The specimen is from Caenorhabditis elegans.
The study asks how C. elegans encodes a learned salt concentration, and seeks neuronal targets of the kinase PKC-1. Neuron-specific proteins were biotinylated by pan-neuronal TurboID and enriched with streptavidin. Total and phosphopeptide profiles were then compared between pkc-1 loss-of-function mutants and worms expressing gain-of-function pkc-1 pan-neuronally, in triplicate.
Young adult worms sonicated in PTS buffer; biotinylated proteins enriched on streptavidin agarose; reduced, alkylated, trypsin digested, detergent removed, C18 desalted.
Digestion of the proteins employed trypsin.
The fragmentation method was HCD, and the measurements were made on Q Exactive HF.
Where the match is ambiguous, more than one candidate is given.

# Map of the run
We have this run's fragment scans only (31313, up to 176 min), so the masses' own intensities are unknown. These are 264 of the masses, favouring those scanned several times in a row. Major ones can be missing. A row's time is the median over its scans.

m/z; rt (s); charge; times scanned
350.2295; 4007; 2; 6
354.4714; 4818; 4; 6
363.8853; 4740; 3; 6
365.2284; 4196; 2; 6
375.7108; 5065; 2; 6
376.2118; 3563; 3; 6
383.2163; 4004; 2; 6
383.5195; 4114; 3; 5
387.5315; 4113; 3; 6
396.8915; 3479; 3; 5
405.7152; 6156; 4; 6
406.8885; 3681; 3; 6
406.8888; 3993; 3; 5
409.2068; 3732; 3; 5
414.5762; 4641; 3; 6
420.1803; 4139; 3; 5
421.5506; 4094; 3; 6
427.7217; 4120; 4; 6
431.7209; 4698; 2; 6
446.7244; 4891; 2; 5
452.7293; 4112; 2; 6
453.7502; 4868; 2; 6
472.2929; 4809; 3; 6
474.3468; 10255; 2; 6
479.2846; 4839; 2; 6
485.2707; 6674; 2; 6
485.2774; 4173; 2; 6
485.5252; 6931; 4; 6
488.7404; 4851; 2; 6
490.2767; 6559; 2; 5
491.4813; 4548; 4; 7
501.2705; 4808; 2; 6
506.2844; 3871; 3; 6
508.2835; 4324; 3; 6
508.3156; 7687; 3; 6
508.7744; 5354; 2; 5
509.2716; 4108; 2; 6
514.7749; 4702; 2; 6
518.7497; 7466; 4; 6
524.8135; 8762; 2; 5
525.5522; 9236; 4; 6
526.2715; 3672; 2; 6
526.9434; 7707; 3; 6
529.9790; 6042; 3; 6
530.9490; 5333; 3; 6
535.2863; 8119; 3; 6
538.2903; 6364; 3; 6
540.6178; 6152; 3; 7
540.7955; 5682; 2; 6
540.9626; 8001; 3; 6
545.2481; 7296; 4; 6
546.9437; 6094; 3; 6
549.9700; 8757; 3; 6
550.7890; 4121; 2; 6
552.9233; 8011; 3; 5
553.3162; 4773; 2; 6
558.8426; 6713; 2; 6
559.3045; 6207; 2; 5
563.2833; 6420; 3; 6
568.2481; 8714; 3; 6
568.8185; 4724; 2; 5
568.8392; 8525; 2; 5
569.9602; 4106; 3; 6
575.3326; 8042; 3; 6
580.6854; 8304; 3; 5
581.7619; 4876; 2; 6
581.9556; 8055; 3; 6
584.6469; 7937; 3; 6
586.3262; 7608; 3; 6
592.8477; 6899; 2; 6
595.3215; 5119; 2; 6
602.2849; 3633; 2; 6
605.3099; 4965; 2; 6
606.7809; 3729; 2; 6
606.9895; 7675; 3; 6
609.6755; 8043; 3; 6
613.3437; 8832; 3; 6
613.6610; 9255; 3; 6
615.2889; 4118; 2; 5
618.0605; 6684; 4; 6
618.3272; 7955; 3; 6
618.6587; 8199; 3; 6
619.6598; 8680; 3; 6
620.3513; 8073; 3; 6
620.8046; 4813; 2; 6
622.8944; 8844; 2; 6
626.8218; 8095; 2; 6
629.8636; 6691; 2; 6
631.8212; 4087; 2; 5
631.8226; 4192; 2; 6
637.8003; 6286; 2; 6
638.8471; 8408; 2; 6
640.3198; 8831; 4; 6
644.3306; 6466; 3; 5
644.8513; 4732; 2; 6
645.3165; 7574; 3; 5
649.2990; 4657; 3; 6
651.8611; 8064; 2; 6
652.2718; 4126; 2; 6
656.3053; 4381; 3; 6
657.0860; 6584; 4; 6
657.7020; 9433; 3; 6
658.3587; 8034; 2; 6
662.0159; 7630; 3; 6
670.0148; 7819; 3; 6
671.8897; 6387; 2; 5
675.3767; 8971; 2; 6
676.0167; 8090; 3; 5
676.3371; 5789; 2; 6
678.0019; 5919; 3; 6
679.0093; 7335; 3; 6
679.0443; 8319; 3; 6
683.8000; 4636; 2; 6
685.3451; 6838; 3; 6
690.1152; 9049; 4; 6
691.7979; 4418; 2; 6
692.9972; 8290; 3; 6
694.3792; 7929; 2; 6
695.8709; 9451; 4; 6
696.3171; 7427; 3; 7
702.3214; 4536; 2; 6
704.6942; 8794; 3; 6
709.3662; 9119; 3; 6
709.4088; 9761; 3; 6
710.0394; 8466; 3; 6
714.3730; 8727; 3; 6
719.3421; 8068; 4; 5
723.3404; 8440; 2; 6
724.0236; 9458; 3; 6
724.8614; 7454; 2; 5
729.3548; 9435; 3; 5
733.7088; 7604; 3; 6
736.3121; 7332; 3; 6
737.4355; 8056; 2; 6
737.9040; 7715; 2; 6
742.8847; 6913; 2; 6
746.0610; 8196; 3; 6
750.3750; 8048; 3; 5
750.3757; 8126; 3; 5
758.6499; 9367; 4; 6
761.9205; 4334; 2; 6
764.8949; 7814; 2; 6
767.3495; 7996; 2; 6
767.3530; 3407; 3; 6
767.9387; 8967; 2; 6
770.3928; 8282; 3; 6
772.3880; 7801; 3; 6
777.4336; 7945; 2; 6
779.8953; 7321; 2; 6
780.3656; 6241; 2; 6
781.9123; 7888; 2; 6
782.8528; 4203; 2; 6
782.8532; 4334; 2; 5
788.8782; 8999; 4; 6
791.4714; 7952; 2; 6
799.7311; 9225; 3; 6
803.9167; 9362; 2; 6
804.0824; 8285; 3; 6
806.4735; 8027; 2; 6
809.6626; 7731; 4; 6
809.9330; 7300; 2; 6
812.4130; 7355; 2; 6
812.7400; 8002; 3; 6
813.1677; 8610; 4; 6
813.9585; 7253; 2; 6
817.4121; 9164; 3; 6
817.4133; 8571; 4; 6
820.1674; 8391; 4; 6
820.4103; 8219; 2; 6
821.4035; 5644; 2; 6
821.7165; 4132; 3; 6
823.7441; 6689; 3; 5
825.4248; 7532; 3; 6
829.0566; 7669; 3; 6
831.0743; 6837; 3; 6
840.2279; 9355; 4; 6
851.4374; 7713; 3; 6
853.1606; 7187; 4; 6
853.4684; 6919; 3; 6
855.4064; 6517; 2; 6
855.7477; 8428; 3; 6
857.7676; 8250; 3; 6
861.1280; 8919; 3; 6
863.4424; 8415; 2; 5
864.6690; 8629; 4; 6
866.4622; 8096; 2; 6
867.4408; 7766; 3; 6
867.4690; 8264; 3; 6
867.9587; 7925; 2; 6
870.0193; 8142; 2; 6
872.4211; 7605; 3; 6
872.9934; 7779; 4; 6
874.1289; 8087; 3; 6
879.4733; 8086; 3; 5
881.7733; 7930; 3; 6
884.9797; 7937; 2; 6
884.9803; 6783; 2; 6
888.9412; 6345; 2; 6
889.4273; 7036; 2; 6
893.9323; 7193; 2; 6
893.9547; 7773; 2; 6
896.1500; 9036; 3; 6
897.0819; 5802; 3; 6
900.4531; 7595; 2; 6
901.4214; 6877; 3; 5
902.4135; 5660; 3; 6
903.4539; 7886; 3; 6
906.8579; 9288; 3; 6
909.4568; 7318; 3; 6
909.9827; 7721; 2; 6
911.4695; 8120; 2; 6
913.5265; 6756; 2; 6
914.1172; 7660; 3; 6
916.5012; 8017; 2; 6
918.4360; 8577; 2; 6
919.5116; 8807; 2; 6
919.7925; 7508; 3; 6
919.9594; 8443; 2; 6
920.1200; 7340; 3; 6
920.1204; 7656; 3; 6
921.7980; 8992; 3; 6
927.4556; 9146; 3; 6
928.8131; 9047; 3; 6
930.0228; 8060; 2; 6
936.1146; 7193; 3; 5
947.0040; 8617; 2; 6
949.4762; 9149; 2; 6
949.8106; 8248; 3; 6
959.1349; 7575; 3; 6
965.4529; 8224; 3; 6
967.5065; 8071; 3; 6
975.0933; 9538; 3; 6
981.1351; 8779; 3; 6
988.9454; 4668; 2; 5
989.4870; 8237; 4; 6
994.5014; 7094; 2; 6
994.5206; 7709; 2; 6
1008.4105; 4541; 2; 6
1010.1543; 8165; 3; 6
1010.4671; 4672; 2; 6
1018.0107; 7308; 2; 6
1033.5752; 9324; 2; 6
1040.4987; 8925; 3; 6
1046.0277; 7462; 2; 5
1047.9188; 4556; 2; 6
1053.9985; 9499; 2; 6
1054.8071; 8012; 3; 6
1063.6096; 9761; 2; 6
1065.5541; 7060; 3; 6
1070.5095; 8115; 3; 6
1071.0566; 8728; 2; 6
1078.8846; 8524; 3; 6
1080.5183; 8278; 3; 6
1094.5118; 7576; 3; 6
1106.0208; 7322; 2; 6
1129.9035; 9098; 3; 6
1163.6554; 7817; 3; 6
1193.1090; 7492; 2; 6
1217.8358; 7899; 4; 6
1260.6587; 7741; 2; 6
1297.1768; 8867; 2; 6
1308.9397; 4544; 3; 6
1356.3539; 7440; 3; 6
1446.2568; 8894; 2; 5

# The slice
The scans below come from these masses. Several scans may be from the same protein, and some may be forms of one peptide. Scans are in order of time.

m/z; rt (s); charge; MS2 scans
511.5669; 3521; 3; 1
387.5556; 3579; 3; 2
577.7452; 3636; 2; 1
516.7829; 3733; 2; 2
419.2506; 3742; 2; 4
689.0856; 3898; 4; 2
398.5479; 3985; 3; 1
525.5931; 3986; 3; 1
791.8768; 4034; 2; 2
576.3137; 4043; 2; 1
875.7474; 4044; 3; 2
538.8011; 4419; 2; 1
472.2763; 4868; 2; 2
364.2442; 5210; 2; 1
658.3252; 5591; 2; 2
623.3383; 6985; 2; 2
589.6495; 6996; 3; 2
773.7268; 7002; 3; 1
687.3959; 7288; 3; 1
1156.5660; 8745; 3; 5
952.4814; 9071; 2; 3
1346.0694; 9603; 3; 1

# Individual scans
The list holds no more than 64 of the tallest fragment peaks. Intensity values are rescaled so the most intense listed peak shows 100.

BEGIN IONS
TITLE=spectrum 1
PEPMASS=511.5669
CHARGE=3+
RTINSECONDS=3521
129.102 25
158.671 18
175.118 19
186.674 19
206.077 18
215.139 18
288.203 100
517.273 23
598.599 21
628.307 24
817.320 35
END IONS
Identified fragments: y1 (175.12), y2 (288.20), y4 (517.27), y5-17 (628.31), b7 (817.32)
Candidates, best first:
#1 KAEEEDDAQNDIR (prob. 90%)
Source protein: Probable ATP-dependent RNA helicase DDX55 homolog (ZK512.2, P34640)

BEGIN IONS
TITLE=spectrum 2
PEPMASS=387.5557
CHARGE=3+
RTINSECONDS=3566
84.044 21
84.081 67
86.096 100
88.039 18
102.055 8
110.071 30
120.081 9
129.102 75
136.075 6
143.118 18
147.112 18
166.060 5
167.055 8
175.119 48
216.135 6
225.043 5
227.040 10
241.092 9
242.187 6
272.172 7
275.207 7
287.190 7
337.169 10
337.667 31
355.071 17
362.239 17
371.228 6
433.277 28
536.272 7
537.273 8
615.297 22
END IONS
Identified fragments: immonium E-18 (84.04), immonium K-17 (84.08), immonium L/I (86.10), immonium D (88.04), immonium E (102.06), y1-18 (129.10), y1 (147.11), b2 (242.19), y2 (275.21), y3 (362.24), b3 (371.23), y4 (433.28), b5 (615.30)
Candidates, best first:
#1 KLEEDLASKK (prob. 99%)
Source protein: CSD domain-containing protein (cey-4, G5EDV3)

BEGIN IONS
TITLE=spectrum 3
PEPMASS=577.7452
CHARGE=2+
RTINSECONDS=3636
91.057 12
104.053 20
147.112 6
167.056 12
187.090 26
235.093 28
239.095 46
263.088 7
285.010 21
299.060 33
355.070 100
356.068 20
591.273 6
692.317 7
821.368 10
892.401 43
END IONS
Identified fragments: immonium M (104.05), a2 (235.09), b2 (263.09), y5 (591.27), y6 (692.32), y7 (821.37), y8 (892.40)
Candidates, best first:
#1 MMAETEEASR (prob. 90%)
Source protein: 26S proteasome non-ATPase regulatory subunit 2 (rpn-1, Q9GZH5)

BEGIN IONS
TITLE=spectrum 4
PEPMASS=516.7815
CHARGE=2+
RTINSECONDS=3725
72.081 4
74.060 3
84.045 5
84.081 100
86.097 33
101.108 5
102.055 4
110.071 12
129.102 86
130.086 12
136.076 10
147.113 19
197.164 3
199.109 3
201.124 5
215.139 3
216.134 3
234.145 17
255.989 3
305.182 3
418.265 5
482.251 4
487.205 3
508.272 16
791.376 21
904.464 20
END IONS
Compared with scan 2, this peptide measures about 128.10 Da lighter. The peaks in common include scan 2's y1. Shifted by that mass: scan 2's y3 to 234.15 (y2 here), y4 to 305.18 (y3 here).
Identified fragments: immonium E-18 (84.05), immonium K-17 (84.08), immonium L/I (86.10), a1 (101.11), immonium E (102.06), y1-18 (129.10), y1-17 (130.09), y1 (147.11), y4-17^2+ (201.12), y2-18 (216.13), y2 (234.15), y3 (305.18), y4 (418.27), internal-LEED (487.21), p-17^2+ (508.27), y7 (791.38), y8 (904.46)
Candidates, best first:
#1 KLEEDLASK (prob. 99%)
Source protein: CSD domain-containing protein (cey-4, G5EDV3)

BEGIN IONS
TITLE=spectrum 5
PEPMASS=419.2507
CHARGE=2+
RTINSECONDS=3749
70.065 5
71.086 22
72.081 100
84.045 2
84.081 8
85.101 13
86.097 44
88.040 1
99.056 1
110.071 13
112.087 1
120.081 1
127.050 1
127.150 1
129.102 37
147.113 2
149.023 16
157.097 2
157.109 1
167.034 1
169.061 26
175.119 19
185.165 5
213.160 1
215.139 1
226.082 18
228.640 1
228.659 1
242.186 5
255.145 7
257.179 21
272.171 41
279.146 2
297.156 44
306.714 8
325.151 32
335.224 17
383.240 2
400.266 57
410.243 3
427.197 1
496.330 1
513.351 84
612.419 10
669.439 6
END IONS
Identified fragments: none
Candidates, best first: not identified

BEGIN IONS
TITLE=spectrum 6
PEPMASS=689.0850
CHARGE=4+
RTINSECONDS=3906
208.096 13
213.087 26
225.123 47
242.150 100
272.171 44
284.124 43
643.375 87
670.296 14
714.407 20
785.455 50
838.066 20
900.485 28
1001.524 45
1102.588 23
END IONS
Identified fragments: internal-PD (213.09), b2-17 (225.12), b2 (242.15), internal-PDA (284.12), y6 (643.38), y7 (714.41), y8 (785.46), y27^3+ (838.07), y9 (900.49), y10 (1001.52), y11 (1102.59)
Candidates, best first:
#1 LQPDAPSGEKGDGDAAAATTDAAPAAEKK (prob. 90%)
Source protein: CSD domain-containing protein (cey-4, G5EDV3)

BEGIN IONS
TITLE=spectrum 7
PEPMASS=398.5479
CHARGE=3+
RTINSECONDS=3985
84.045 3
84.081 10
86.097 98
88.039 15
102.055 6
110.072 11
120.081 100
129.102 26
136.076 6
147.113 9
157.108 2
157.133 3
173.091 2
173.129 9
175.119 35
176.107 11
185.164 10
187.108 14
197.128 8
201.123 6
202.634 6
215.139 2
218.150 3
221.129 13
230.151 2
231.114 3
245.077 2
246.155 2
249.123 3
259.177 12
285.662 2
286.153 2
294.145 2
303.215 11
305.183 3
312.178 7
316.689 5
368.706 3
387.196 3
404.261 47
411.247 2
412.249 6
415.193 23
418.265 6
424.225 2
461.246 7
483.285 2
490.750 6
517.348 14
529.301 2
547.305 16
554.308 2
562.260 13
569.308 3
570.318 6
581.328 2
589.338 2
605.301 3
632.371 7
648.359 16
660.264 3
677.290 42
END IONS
Identified fragments: immonium E-18 (84.05), immonium K-17 (84.08), immonium L/I (86.10), immonium D (88.04), immonium E (102.06), immonium F (120.08), y1-18 (157.11), y1 (175.12), internal-IT-18 (197.13), y3^2+ (202.63), internal-IT (215.14), internal-TK (230.15), y4^2+ (259.18), b2 (286.15), y2 (303.22), y5^2+ (316.69), a3 (387.20), y3 (404.26), b3 (415.19), y4 (517.35), b4 (562.26), y5 (632.37), b5-17 (660.26), b5 (677.29)
Candidates, best first:
#1 REEFDITKR (prob. 99%)
Source protein: T-complex protein 1 subunit alpha (cct-1, P41988)

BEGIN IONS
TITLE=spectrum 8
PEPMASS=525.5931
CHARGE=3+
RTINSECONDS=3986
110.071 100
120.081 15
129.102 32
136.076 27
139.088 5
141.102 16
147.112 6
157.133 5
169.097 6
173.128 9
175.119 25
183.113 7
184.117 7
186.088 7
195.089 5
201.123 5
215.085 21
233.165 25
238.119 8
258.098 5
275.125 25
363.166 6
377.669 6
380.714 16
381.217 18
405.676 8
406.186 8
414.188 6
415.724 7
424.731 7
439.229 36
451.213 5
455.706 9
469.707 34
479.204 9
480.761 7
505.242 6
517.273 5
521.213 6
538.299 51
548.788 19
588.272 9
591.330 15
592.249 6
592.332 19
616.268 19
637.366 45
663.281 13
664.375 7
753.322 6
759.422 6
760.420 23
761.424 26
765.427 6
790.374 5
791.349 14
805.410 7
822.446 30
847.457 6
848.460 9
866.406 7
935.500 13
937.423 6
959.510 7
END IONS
Identified fragments: immonium H (110.07), immonium Y (136.08), y1 (175.12), internal-GQ (186.09), internal-HG (195.09), a2 (215.09), internal-HH (275.13), b7^2+ (405.68), y3 (439.23), a4 (451.21), b8^2+ (469.71), b4 (479.20), y4 (538.30), y9^2+ (548.79), a5 (588.27), b5 (616.27), y5 (637.37), b6 (753.32), y6 (765.43), y7-17 (805.41), y7 (822.45), y8 (959.51)
Candidates, best first:
#1 C[Pyro-carbamidomethyl]VVHHHGQVVYTR (prob. 70%)
#2 anything else (prob. 30%)
Source protein: Small ribosomal subunit protein eS25 (rps-25, P52821), if the peptide is right

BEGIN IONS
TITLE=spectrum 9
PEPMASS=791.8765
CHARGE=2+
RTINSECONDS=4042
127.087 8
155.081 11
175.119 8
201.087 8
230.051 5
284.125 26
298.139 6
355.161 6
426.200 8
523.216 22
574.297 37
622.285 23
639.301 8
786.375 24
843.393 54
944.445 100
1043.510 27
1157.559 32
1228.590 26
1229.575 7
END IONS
Identified fragments: a2 (127.09), b2 (155.08), y1 (175.12), internal-EA (201.09), b3 (284.13), internal-PEA (298.14), b4 (355.16), b5 (426.20), b6-17 (523.22), y5 (574.30), b7-17 (622.29), b7 (639.30), y7 (786.38), y8 (843.39), y9 (944.45), y10 (1043.51), y11 (1157.56), y12 (1228.59)
Candidates, best first:
#1 GPEAANVTGPDGENVR (prob. 99%)
Source protein: CSD domain-containing protein (cey-4, G5EDV3)

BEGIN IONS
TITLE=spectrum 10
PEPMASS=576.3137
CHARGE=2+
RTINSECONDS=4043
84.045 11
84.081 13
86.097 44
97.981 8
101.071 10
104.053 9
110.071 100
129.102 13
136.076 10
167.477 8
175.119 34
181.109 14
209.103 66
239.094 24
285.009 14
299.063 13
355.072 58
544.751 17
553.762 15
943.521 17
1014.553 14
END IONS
Identified fragments: immonium Q-17 (84.05), immonium L/I (86.10), immonium Q (101.07), immonium H (110.07), y1 (175.12), a2 (181.11), b2 (209.10), y8 (943.52), y9 (1014.55)
Candidates, best first:
#1 HADQIVVVDR (prob. 90%)
Source protein: ABC transmembrane type-1 domain-containing protein (haf-3, O17895)

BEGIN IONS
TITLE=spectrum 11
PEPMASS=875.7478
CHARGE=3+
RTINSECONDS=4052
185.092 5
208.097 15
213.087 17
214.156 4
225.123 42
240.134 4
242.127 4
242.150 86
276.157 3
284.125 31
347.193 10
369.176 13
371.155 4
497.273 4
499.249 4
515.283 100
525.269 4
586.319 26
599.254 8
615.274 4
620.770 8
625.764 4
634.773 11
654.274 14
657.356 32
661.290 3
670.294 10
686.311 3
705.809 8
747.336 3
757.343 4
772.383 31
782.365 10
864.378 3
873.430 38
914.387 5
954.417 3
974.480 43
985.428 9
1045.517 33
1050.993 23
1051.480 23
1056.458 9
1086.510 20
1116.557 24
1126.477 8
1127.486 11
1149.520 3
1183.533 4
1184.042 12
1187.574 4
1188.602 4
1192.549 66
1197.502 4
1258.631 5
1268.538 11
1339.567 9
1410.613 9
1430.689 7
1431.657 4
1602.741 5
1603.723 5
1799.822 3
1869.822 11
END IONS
Relative to scan 6, the neutral mass is about 128.09 Da lighter. Recurring here: scan 6's b2. Moved by the same mass: scan 6's y6 to 515.28 (y5 here), y7 to 586.32 (y6 here), y8 to 657.36 (y7 here), y9 to 772.38 (y8 here), y10 to 873.43 (y9 here).
Identified fragments: internal-PS (185.09), internal-PD (213.09), a2 (214.16), b2-17 (225.12), internal-AAP (240.13), b2 (242.15), y2 (276.16), internal-PDA (284.13), y3 (347.19), internal-PAAE (369.18), internal-DAPS (371.16), y5-18 (497.27), internal-PSGEK (499.25), y5 (515.28), b5 (525.27), y6 (586.32), y7 (657.36), y8 (772.38), y9 (873.43), y10 (974.48), y11 (1045.52), y23^2+ (1050.99), y24^2+ (1086.51), y12 (1116.56), y26-18^2+ (1183.53), y26-17^2+ (1184.04), y26^2+ (1192.55), y14 (1258.63), y16 (1430.69), y18 (1602.74)
Candidates, best first:
#1 LQPDAPSGEKGDGDAAAATTDAAPAAEK (prob. 99%)
Source protein: CSD domain-containing protein (cey-4, G5EDV3)

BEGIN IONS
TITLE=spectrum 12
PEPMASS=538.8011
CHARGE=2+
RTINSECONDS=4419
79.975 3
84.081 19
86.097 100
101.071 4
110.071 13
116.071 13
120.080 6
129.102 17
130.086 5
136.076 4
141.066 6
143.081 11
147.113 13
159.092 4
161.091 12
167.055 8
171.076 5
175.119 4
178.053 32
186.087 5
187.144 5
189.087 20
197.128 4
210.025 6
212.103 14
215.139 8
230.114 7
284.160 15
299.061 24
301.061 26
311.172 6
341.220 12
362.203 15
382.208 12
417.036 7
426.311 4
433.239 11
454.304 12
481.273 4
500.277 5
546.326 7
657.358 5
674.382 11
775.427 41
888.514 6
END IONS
Identified fragments: immonium K-17 (84.08), immonium L/I (86.10), immonium Q (101.07), y1-18 (129.10), y1-17 (130.09), y1 (147.11), a2 (161.09), b2-18 (171.08), internal-TI-28 (187.14), b2 (189.09), internal-TI-18 (197.13), internal-TQ-18 (212.10), internal-TI (215.14), internal-TQ (230.11), b3-18 (284.16), y3 (362.20), y4 (433.24), y5 (546.33), y6-17 (657.36), y6 (674.38), y7 (775.43), y8 (888.51)
Candidates, best first:
#1 STITQLASQK (prob. 99%)
Source protein: NADH dehydrogenase [ubiquinone] 1 alpha subcomplex subunit 2 (ndua-2, Q9XWG2)

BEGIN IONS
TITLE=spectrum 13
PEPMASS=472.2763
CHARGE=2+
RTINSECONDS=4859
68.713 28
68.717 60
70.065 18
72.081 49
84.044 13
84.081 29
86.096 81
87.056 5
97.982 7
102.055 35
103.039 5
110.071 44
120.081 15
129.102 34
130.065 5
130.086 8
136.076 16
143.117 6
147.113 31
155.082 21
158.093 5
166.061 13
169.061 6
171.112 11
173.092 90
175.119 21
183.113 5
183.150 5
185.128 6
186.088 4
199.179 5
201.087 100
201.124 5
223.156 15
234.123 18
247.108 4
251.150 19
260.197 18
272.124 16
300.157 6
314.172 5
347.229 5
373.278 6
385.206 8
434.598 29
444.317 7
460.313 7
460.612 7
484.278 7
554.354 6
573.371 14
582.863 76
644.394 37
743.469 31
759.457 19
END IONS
Identified fragments: immonium V (72.08), immonium E-18 (84.04), immonium K-17 (84.08), immonium L/I (86.10), immonium E (102.06), y1-18 (129.10), y1-17 (130.09), internal-VA-28 (143.12), y1 (147.11), internal-VA (171.11), a2 (173.09), internal-AL (185.13), b2 (201.09), y2 (260.20), internal-AEA (272.12), b3 (300.16), internal-EAL (314.17), y3 (373.28), internal-AEAL (385.21), y4 (444.32), y5 (573.37), y6 (644.39), y7 (743.47)
Candidates, best first:
#1 AEVAEALIK (prob. 99%)
Source protein: ATP synthase subunit delta, mitochondrial (F58F12.1, Q09544)

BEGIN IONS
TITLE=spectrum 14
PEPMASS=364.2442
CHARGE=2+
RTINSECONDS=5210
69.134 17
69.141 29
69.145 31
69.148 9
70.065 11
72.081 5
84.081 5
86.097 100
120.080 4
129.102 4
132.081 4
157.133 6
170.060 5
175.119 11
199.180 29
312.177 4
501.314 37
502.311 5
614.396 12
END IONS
Identified fragments: none
Candidates, best first: no confident match

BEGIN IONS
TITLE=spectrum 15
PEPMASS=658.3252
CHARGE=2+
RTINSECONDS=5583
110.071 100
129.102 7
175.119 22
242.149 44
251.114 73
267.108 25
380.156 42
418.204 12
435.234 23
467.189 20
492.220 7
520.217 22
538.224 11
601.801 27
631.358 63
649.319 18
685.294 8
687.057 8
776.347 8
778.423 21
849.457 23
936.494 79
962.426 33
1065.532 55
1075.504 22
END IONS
Identified fragments: immonium H (110.07), y1 (175.12), b2 (251.11), internal-HE (267.11), b3 (380.16), y3-17 (418.20), y3 (435.23), b4 (467.19), b5-18 (520.22), b5 (538.22), y10^2+ (601.80), y5 (631.36), p-18^2+ (649.32), b6 (685.29), y6 (778.42), y7 (849.46), y8 (936.49), y9 (1065.53)
Candidates, best first:
#1 [Acetyl]-AHESAFPVPYR (prob. 99%)
Source protein: 32 kDa GBP (lec-2, Q20684)

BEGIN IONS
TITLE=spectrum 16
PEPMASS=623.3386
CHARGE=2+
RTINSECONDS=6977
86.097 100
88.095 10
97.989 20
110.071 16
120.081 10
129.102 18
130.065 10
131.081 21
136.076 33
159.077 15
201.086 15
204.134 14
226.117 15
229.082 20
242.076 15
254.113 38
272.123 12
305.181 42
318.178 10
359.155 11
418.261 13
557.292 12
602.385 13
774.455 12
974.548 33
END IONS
Identified fragments: immonium L/I (86.10), y1-18 (129.10), internal-SA-28 (131.08), internal-SA (159.08), b2 (201.09), y2 (204.13), b3-18 (254.11), b3 (272.12), y3 (305.18), y4 (418.26), y6 (602.39), y10 (974.55)
Candidates, best first:
#1 [Acetyl]-ASAGDSILALTGK (prob. 99%)
Source protein: T-complex protein 1 subunit alpha (cct-1, P41988)

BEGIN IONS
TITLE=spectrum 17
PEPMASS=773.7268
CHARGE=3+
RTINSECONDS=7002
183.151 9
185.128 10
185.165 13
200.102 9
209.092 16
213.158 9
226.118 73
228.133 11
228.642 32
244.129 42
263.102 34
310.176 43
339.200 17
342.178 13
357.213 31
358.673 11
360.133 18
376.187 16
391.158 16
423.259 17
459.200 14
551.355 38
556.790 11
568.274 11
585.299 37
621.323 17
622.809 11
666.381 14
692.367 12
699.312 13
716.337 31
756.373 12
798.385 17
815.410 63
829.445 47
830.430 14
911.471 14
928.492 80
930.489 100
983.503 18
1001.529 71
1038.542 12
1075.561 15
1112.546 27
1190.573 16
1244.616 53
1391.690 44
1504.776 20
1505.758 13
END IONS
Identified fragments: internal-VL-28 (185.17), internal-QA (200.10), internal-VL (213.16), b2-18 (226.12), internal-LN (228.13), b2 (244.13), internal-FD (263.10), y2 (310.18), b3-18 (339.20), internal-LNN (342.18), b3 (357.21), b6^2+ (358.67), internal-NNM (360.13), internal-LFD (376.19), internal-FDQ (391.16), y3 (423.26), internal-NNMV (459.20), y4 (551.36), y9-17^2+ (556.79), b5-17 (568.27), b5 (585.30), y10^2+ (622.81), y5 (666.38), b6-17 (699.31), b6 (716.34), b7-17 (798.39), b7 (815.41), y6 (829.45), b8-17 (911.47), b8 (928.49), y7 (930.49), y8 (1001.53), b9 (1075.56), y10 (1244.62), y11 (1391.69), y12 (1504.78)
Candidates, best first:
#1 DKLNNMVLFDQATYDKLYK (prob. 99%)
Source protein: Small ribosomal subunit protein eS25 (rps-25, P52821)

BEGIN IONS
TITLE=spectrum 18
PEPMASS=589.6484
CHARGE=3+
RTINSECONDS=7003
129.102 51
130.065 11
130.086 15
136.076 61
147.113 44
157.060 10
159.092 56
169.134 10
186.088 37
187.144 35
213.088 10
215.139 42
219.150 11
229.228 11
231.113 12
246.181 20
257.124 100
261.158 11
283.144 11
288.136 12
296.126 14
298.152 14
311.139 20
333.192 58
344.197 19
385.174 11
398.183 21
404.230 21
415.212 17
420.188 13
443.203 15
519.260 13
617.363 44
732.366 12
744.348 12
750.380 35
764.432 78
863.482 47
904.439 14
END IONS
Identified fragments: y1-18 (129.10), y1-17 (130.09), y1 (147.11), a2 (187.14), b2 (215.14), y2 (246.18), b3-18 (344.20), internal-PDTA (385.17), internal-FSNA (420.19), y6 (617.36), b7 (732.37), y7 (764.43), b9 (904.44)
Candidates, best first:
#1 LTFASPDTAVFSNAVVK (prob. 90%)
Source protein: ATP synthase subunit delta, mitochondrial (F58F12.1, Q09544)

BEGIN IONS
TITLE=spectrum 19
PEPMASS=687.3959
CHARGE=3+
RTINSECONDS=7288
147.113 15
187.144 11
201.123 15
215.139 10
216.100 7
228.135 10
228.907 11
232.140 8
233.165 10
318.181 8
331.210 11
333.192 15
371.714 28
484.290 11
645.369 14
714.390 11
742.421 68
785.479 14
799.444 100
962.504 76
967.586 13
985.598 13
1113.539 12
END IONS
Identified fragments: internal-LT-28 (187.14), internal-VT (201.12), internal-LT (215.14), internal-NT (216.10), y2 (232.14), y3 (331.21), y7^2+ (371.71), b9-18^2+ (484.29), y6 (645.37), y7 (742.42), b7 (785.48), y8 (799.44), y9 (962.50), b9-18 (967.59), b9 (985.60)
Candidates, best first:
#1 IKLTDTLVTLYGPNTVVGR (prob. 90%)
Source protein: Superoxide dismutase [Cu-Zn] (sod-1, P34697)

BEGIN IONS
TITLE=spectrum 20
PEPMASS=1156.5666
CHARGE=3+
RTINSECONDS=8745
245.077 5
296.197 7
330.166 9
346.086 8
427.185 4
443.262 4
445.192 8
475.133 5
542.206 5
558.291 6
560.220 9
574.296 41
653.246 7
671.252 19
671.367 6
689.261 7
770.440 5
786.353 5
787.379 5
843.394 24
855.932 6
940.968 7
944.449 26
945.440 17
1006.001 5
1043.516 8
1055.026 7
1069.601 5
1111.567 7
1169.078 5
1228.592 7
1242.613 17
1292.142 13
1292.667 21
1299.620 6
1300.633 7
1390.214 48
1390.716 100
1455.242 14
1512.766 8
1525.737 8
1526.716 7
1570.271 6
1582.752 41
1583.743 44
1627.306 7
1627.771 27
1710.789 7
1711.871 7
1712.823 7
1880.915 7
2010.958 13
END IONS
Relative to scan 9, the neutral mass is about 1884.94 Da heavier. Shared peaks include that scan's y5, y8, y9, y10 and y12.
Identified fragments: internal-DE (245.08), internal-PVV (296.20), b3 (330.17), internal-DDD (346.09), b4-18 (427.19), internal-PVVF (443.26), b4 (445.19), internal-DDDE (475.13), b5-18 (542.21), internal-PVVFD (558.29), b5 (560.22), y5 (574.30), b6-18 (671.25), b6 (689.26), y8 (843.39), y17^2+ (855.93), y19^2+ (940.97), y9 (944.45), y10 (1043.52), y21^2+ (1055.03), y22^2+ (1111.57), y23^2+ (1169.08), y12 (1228.59), y24^2+ (1242.61), y25^2+ (1292.14), y13 (1299.62), y13 iso1 (1300.63), b27^2+ (1390.21), b27^2+ iso1 (1390.72), y15 (1525.74), y16 (1582.75), y16 iso1 (1583.74), y31^2+ (1627.31), y19 (1880.92)
Candidates, best first:
#1 TLDDDEPVVFDIVEGLKGPEAANVTGPDGENVR (prob. 99%)
Source protein: CSD domain-containing protein (cey-4, G5EDV3)

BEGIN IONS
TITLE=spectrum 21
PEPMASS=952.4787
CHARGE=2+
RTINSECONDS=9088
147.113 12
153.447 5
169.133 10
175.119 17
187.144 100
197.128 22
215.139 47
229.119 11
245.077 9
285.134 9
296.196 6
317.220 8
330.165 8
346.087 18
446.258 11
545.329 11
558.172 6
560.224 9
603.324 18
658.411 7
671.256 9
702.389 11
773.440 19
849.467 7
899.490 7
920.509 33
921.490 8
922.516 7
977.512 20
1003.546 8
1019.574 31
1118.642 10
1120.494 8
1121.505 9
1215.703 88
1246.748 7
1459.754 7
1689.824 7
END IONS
Identified fragments: y1 (147.11), a2 (187.14), b2-18 (197.13), b2 (215.14), internal-LD (229.12), internal-DE (245.08), internal-PVV (296.20), y3 (317.22), b3 (330.17), internal-DDD (346.09), y4 (446.26), y5 (545.33), b5 (560.22), y6 (658.41), b6-18 (671.26), y7 (773.44), y8 (920.51), y9 (1019.57), y10 (1118.64), y11 (1215.70), y13 (1459.75), y15 (1689.82)
Candidates, best first:
#1 TLDDDEPVVFDIVEGLK (prob. 99%)
Source protein: CSD domain-containing protein (cey-4, G5EDV3)

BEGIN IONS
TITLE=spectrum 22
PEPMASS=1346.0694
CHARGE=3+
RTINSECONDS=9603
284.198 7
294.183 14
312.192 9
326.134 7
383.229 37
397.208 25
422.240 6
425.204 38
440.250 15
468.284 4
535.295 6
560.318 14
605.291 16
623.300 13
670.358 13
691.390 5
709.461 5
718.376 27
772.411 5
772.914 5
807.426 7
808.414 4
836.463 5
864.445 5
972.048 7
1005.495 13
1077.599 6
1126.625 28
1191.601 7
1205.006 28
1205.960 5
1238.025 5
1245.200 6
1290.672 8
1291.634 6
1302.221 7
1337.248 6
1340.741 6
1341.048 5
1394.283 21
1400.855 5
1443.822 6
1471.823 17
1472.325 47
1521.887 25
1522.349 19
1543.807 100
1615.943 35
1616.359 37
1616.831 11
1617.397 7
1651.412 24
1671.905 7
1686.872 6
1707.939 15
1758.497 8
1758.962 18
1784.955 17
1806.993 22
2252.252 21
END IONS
Identified fragments: internal-VLA (284.20), internal-PTL-18 (294.18), internal-PTL (312.19), b3 (326.13), internal-PTLA (383.23), a4 (397.21), b4 (425.20), internal-PTLAG (440.25), internal-PTIGV (468.28), y5 (560.32), b6-18 (605.29), b6 (623.30), b7-18 (718.38), y15^2+ (772.41), y15^2+ iso1 (772.91), b8 (807.43), y16^2+ (836.46), b9 (864.45), y9 (1005.50), b23^2+ (1126.63), y11 (1191.60), y12 (1290.67), y26^2+ (1337.25), y29^2+ (1471.82), y29^2+ iso1 (1472.33), y15 (1543.81), b33^2+ (1617.40), y16 (1671.91), b36-17^2+ (1758.96), b18 (1784.96), b23 (2252.25)
Candidates, best first:
#1 [Gln->pyro-Glu]-QVDVPTLAGMVGVLANHVPTIGVLKPGVVSVTTNEGTVQR (prob. 90%)
Source protein: ATP synthase subunit delta, mitochondrial (F58F12.1, Q09544)

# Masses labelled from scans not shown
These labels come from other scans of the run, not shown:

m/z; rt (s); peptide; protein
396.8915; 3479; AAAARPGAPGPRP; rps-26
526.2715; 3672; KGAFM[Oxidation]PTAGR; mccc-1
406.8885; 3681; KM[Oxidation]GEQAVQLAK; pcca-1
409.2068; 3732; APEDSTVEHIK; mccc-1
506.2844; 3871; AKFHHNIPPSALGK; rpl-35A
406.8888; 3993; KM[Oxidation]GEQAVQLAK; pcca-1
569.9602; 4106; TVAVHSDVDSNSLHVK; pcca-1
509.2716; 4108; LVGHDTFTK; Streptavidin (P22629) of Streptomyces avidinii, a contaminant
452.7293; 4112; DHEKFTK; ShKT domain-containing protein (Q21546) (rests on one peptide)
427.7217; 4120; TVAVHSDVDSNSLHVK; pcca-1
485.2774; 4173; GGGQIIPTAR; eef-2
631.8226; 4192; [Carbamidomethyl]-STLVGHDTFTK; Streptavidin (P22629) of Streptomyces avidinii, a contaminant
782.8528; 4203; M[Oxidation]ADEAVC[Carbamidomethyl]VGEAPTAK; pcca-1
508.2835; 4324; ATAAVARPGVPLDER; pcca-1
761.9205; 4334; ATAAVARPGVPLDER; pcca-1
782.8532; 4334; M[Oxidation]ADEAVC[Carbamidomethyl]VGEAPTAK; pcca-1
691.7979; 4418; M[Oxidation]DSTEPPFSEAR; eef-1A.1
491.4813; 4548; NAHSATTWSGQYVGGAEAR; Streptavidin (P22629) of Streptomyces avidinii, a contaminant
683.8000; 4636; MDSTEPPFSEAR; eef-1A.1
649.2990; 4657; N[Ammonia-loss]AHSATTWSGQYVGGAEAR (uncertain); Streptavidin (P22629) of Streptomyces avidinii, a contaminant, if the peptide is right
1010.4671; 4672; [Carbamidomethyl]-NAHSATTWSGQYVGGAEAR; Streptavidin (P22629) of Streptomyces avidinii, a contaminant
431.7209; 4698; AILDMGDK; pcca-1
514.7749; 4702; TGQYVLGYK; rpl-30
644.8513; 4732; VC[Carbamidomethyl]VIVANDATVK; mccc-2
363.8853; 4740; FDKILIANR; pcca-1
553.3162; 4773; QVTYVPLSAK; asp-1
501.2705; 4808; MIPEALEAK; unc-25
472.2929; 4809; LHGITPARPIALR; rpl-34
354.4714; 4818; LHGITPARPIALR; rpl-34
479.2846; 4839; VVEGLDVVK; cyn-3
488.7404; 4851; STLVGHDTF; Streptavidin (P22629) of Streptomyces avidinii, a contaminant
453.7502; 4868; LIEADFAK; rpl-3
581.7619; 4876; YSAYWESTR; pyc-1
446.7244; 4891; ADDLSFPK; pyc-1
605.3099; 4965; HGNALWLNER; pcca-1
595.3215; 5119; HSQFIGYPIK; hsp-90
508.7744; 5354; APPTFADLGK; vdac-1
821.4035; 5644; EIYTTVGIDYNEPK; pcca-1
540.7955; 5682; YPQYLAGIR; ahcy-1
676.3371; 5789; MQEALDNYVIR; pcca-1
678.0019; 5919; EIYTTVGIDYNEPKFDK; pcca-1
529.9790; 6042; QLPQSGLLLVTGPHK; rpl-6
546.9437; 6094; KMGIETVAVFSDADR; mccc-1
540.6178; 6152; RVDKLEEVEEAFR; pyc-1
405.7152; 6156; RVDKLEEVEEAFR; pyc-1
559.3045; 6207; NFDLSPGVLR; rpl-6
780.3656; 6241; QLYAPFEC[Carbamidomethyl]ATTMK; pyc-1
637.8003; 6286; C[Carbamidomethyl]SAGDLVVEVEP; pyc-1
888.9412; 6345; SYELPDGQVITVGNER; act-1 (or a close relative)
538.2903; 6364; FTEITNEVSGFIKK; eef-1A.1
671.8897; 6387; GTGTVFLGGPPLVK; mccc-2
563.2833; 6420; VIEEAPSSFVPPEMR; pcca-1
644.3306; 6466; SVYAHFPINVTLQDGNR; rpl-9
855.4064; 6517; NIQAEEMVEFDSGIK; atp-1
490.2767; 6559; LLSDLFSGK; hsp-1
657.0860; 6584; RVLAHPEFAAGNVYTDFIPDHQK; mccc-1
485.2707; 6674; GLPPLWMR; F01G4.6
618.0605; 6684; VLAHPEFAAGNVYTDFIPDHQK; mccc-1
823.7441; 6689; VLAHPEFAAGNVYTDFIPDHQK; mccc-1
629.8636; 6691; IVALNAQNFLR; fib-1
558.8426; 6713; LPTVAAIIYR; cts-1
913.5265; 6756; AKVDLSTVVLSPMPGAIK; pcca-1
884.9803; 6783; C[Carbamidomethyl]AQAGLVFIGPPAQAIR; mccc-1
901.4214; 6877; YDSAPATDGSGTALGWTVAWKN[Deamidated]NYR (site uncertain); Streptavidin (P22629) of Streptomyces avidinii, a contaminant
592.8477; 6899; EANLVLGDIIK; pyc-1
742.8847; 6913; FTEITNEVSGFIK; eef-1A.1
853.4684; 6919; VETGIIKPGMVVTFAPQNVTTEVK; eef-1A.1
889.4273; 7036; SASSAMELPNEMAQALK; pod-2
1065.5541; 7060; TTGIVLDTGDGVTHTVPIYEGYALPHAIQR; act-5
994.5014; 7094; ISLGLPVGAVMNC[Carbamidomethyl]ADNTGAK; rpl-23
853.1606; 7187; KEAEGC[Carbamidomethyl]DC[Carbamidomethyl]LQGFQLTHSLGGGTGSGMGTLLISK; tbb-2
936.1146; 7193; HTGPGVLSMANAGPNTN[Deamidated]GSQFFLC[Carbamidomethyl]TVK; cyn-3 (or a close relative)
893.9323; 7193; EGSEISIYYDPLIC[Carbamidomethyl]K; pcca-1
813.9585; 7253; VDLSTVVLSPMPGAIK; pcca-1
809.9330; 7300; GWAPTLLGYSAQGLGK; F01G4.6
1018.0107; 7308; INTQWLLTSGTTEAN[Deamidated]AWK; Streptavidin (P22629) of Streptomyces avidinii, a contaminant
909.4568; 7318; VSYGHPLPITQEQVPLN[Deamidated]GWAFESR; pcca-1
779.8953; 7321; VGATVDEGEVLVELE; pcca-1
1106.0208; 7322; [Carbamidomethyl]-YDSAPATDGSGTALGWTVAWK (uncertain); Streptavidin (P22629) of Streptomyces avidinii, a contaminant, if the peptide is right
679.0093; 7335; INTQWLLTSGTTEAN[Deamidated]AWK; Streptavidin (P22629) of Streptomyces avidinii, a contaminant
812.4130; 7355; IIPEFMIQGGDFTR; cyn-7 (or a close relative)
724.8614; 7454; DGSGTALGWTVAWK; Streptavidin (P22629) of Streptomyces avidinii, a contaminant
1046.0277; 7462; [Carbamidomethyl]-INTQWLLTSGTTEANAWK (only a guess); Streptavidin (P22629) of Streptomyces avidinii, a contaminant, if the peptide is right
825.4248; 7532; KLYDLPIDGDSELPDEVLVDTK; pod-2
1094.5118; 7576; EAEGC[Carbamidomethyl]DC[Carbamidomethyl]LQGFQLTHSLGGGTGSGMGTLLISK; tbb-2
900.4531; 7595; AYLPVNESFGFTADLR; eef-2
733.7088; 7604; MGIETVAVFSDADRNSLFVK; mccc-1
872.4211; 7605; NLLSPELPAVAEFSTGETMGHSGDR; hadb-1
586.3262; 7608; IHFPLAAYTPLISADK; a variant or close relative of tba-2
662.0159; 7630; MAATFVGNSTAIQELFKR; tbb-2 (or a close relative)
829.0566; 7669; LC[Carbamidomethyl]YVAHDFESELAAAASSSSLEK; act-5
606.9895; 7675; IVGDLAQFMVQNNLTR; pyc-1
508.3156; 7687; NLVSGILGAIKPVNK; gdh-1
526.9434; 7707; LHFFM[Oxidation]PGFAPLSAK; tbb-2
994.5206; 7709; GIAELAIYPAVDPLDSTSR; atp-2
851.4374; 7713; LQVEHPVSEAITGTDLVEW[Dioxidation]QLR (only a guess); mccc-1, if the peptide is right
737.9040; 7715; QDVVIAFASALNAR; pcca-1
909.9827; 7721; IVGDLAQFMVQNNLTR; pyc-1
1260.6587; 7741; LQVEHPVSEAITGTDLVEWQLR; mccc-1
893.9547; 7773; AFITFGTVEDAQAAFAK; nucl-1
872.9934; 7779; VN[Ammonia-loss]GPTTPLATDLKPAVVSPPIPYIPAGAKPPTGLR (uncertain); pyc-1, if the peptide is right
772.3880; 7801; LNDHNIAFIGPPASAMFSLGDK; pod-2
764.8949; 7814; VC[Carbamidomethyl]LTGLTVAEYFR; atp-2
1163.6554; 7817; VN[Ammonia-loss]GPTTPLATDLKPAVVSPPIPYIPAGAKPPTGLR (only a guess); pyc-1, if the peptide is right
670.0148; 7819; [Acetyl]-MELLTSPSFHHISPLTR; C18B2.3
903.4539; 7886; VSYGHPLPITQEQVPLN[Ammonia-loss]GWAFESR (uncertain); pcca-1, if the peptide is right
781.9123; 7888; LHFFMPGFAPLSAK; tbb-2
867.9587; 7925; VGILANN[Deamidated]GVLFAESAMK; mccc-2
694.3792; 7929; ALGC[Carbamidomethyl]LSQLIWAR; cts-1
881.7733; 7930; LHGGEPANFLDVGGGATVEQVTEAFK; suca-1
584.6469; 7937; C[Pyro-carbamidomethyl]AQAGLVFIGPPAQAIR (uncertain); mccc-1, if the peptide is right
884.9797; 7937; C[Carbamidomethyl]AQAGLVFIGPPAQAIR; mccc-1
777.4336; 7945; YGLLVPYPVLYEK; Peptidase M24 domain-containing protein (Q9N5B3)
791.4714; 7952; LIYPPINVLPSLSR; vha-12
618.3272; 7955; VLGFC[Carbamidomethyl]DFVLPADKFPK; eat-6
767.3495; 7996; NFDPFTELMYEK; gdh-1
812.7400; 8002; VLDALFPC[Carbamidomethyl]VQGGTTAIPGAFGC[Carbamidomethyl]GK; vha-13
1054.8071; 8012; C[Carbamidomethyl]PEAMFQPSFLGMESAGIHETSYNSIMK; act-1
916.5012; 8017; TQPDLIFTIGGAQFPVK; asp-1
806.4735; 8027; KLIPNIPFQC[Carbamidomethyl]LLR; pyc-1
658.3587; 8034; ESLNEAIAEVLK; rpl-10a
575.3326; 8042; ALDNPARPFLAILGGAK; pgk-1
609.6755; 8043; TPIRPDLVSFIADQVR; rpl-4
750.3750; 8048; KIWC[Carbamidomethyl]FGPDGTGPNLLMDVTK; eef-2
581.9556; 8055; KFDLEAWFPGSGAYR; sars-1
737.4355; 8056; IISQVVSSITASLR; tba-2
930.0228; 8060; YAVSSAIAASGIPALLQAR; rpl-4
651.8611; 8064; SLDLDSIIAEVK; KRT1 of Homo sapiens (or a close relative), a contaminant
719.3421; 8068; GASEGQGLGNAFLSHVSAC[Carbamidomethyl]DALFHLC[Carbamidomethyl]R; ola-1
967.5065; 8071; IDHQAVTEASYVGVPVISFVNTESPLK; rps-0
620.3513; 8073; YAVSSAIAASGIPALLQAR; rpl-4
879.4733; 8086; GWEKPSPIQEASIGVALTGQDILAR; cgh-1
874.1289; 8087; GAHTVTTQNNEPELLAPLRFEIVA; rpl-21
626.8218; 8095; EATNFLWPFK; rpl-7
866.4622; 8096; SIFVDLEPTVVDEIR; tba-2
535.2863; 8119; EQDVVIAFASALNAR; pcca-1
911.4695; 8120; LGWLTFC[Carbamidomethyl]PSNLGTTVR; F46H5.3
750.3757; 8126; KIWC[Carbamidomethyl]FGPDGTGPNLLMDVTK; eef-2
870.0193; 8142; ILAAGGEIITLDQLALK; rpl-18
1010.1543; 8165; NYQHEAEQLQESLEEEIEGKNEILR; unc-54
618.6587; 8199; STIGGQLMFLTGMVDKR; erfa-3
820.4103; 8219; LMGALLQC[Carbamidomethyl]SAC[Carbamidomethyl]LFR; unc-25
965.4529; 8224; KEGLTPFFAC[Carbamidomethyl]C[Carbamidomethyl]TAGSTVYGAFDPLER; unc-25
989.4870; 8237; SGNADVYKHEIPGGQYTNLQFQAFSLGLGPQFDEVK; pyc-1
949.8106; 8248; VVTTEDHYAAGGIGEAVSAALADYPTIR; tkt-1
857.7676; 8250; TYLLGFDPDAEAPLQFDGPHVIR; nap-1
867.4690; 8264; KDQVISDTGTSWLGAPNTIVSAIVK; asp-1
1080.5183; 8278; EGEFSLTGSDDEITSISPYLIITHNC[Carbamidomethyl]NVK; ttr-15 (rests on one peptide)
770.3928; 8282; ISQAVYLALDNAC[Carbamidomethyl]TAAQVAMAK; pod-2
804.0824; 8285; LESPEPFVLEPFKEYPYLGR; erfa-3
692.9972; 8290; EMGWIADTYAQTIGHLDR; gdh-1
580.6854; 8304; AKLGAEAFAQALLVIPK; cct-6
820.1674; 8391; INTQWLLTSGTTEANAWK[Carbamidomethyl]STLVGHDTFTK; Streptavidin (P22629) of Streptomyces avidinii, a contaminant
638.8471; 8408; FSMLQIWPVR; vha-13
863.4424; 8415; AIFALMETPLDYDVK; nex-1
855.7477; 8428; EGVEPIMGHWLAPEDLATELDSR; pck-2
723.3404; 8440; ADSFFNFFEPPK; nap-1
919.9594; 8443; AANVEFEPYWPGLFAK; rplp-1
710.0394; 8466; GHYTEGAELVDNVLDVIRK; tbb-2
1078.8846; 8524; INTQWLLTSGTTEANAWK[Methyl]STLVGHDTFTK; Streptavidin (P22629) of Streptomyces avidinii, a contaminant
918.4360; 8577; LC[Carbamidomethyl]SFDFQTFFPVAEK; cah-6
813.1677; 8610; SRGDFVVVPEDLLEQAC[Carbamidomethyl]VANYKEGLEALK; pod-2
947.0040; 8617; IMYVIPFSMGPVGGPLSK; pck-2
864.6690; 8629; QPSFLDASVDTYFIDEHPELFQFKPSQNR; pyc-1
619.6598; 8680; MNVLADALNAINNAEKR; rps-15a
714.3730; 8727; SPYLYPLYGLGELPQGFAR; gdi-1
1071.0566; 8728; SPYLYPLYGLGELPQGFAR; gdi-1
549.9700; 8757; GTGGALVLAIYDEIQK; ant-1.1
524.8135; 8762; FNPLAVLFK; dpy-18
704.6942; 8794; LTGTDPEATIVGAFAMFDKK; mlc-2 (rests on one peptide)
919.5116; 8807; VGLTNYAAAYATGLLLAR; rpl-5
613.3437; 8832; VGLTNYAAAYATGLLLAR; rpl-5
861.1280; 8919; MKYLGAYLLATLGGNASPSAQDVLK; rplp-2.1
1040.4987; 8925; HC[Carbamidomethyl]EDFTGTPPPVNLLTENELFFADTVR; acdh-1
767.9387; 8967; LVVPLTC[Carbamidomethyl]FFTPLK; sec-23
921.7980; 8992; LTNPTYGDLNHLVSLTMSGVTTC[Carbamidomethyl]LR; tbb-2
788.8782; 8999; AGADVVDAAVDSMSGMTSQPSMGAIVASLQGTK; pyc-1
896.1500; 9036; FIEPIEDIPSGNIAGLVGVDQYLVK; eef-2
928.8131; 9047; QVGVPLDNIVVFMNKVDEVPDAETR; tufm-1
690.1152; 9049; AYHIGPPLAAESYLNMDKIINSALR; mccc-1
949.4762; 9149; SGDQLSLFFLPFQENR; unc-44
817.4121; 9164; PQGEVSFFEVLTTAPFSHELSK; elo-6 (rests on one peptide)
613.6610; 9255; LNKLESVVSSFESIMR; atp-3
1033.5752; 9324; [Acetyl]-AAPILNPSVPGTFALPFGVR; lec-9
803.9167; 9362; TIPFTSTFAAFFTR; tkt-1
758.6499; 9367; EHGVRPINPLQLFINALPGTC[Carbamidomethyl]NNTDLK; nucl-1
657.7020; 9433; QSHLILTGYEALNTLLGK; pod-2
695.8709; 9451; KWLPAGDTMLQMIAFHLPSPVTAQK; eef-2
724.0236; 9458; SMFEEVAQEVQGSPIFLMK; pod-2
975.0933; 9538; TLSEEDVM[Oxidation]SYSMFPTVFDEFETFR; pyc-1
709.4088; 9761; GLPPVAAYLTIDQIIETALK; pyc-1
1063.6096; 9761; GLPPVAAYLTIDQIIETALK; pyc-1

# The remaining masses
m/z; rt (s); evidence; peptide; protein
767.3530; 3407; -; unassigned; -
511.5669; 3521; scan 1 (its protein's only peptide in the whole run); KAEEEDDAQNDIR; ZK512.2 (rests on one peptide)
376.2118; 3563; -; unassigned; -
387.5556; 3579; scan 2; KLEEDLASKK; cey-4
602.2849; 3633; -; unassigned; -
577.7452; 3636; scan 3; MMAETEEASR; rpn-1
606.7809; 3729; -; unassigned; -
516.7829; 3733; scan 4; KLEEDLASK; cey-4
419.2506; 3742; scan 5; unassigned; -
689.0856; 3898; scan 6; LQPDAPSGEKGDGDAAAATTDAAPAAEKK; cey-4
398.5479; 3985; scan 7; REEFDITKR; cct-1
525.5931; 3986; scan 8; C[Pyro-carbamidomethyl]VVHHHGQVVYTR (uncertain); rps-25, if the peptide is right
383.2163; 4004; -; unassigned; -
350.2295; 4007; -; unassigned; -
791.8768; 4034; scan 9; GPEAANVTGPDGENVR; cey-4
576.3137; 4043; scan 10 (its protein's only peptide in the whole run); HADQIVVVDR; haf-3 (rests on one peptide)
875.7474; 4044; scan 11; LQPDAPSGEKGDGDAAAATTDAAPAAEK; cey-4
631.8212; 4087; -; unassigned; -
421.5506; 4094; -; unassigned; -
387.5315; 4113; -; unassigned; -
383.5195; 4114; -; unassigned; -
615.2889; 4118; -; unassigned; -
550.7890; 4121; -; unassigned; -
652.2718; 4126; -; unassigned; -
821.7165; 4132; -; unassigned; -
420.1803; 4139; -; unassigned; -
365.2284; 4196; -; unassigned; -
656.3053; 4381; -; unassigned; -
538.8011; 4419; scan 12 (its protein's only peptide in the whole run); STITQLASQK; ndua-2 (rests on one peptide)
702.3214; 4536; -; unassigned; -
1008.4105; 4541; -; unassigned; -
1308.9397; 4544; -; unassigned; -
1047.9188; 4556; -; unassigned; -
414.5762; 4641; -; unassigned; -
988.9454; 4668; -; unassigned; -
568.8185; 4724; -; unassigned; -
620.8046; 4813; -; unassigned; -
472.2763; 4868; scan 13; AEVAEALIK; F58F12.1
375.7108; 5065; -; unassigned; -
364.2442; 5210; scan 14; unassigned; -
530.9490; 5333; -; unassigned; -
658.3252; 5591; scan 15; [Acetyl]-AHESAFPVPYR; lec-2
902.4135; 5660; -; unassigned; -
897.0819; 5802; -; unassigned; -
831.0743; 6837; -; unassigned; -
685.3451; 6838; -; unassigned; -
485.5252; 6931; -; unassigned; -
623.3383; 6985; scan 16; [Acetyl]-ASAGDSILALTGK; cct-1
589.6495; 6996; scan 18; LTFASPDTAVFSNAVVK; F58F12.1
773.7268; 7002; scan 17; DKLNNMVLFDQATYDKLYK; rps-25
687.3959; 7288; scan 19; IKLTDTLVTLYGPNTVVGR; sod-1
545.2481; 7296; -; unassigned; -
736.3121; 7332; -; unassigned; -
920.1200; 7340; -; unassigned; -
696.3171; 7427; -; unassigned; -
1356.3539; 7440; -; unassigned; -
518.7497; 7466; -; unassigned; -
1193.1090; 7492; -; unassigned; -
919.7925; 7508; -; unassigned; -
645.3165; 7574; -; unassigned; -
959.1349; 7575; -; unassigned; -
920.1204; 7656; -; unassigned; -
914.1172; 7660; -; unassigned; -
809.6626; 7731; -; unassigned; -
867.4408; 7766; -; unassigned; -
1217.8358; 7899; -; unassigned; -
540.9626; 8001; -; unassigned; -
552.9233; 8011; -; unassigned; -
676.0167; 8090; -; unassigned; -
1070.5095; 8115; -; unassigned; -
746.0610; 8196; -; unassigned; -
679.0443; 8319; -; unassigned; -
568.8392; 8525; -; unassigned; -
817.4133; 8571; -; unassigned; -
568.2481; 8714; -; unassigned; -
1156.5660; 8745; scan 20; TLDDDEPVVFDIVEGLKGPEAANVTGPDGENVR; cey-4
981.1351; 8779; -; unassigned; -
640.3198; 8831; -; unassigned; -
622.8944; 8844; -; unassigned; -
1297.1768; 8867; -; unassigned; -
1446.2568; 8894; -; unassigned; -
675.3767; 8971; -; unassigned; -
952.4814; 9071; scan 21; TLDDDEPVVFDIVEGLK; cey-4
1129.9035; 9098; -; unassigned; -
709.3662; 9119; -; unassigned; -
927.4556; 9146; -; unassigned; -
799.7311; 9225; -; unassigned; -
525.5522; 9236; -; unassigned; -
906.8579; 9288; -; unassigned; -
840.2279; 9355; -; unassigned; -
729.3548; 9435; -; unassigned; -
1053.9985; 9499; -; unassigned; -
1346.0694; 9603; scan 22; [Gln->pyro-Glu]-QVDVPTLAGMVGVLANHVPTIGVLKPGVVSVTTNEGTVQR; F58F12.1
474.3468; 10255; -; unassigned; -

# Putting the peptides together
- Scans 2, 4, 6, 9, 11, 20 and 21: 7 peptides of CSD domain-containing protein (cey-4, G5EDV3). These scans cover residues 74-83, 136-168 and 239-267 of its 294 residues.
- Scans 7 and 16: 2 peptides of T-complex protein 1 subunit alpha (cct-1, P41988). These scans cover residues 2-14 and 268-276 of its 549 residues.
- Scans 13, 18 and 22: 3 peptides of ATP synthase subunit delta, mitochondrial (F58F12.1, Q09544). These scans cover residues 33-89 and 149-157 of its 163 residues.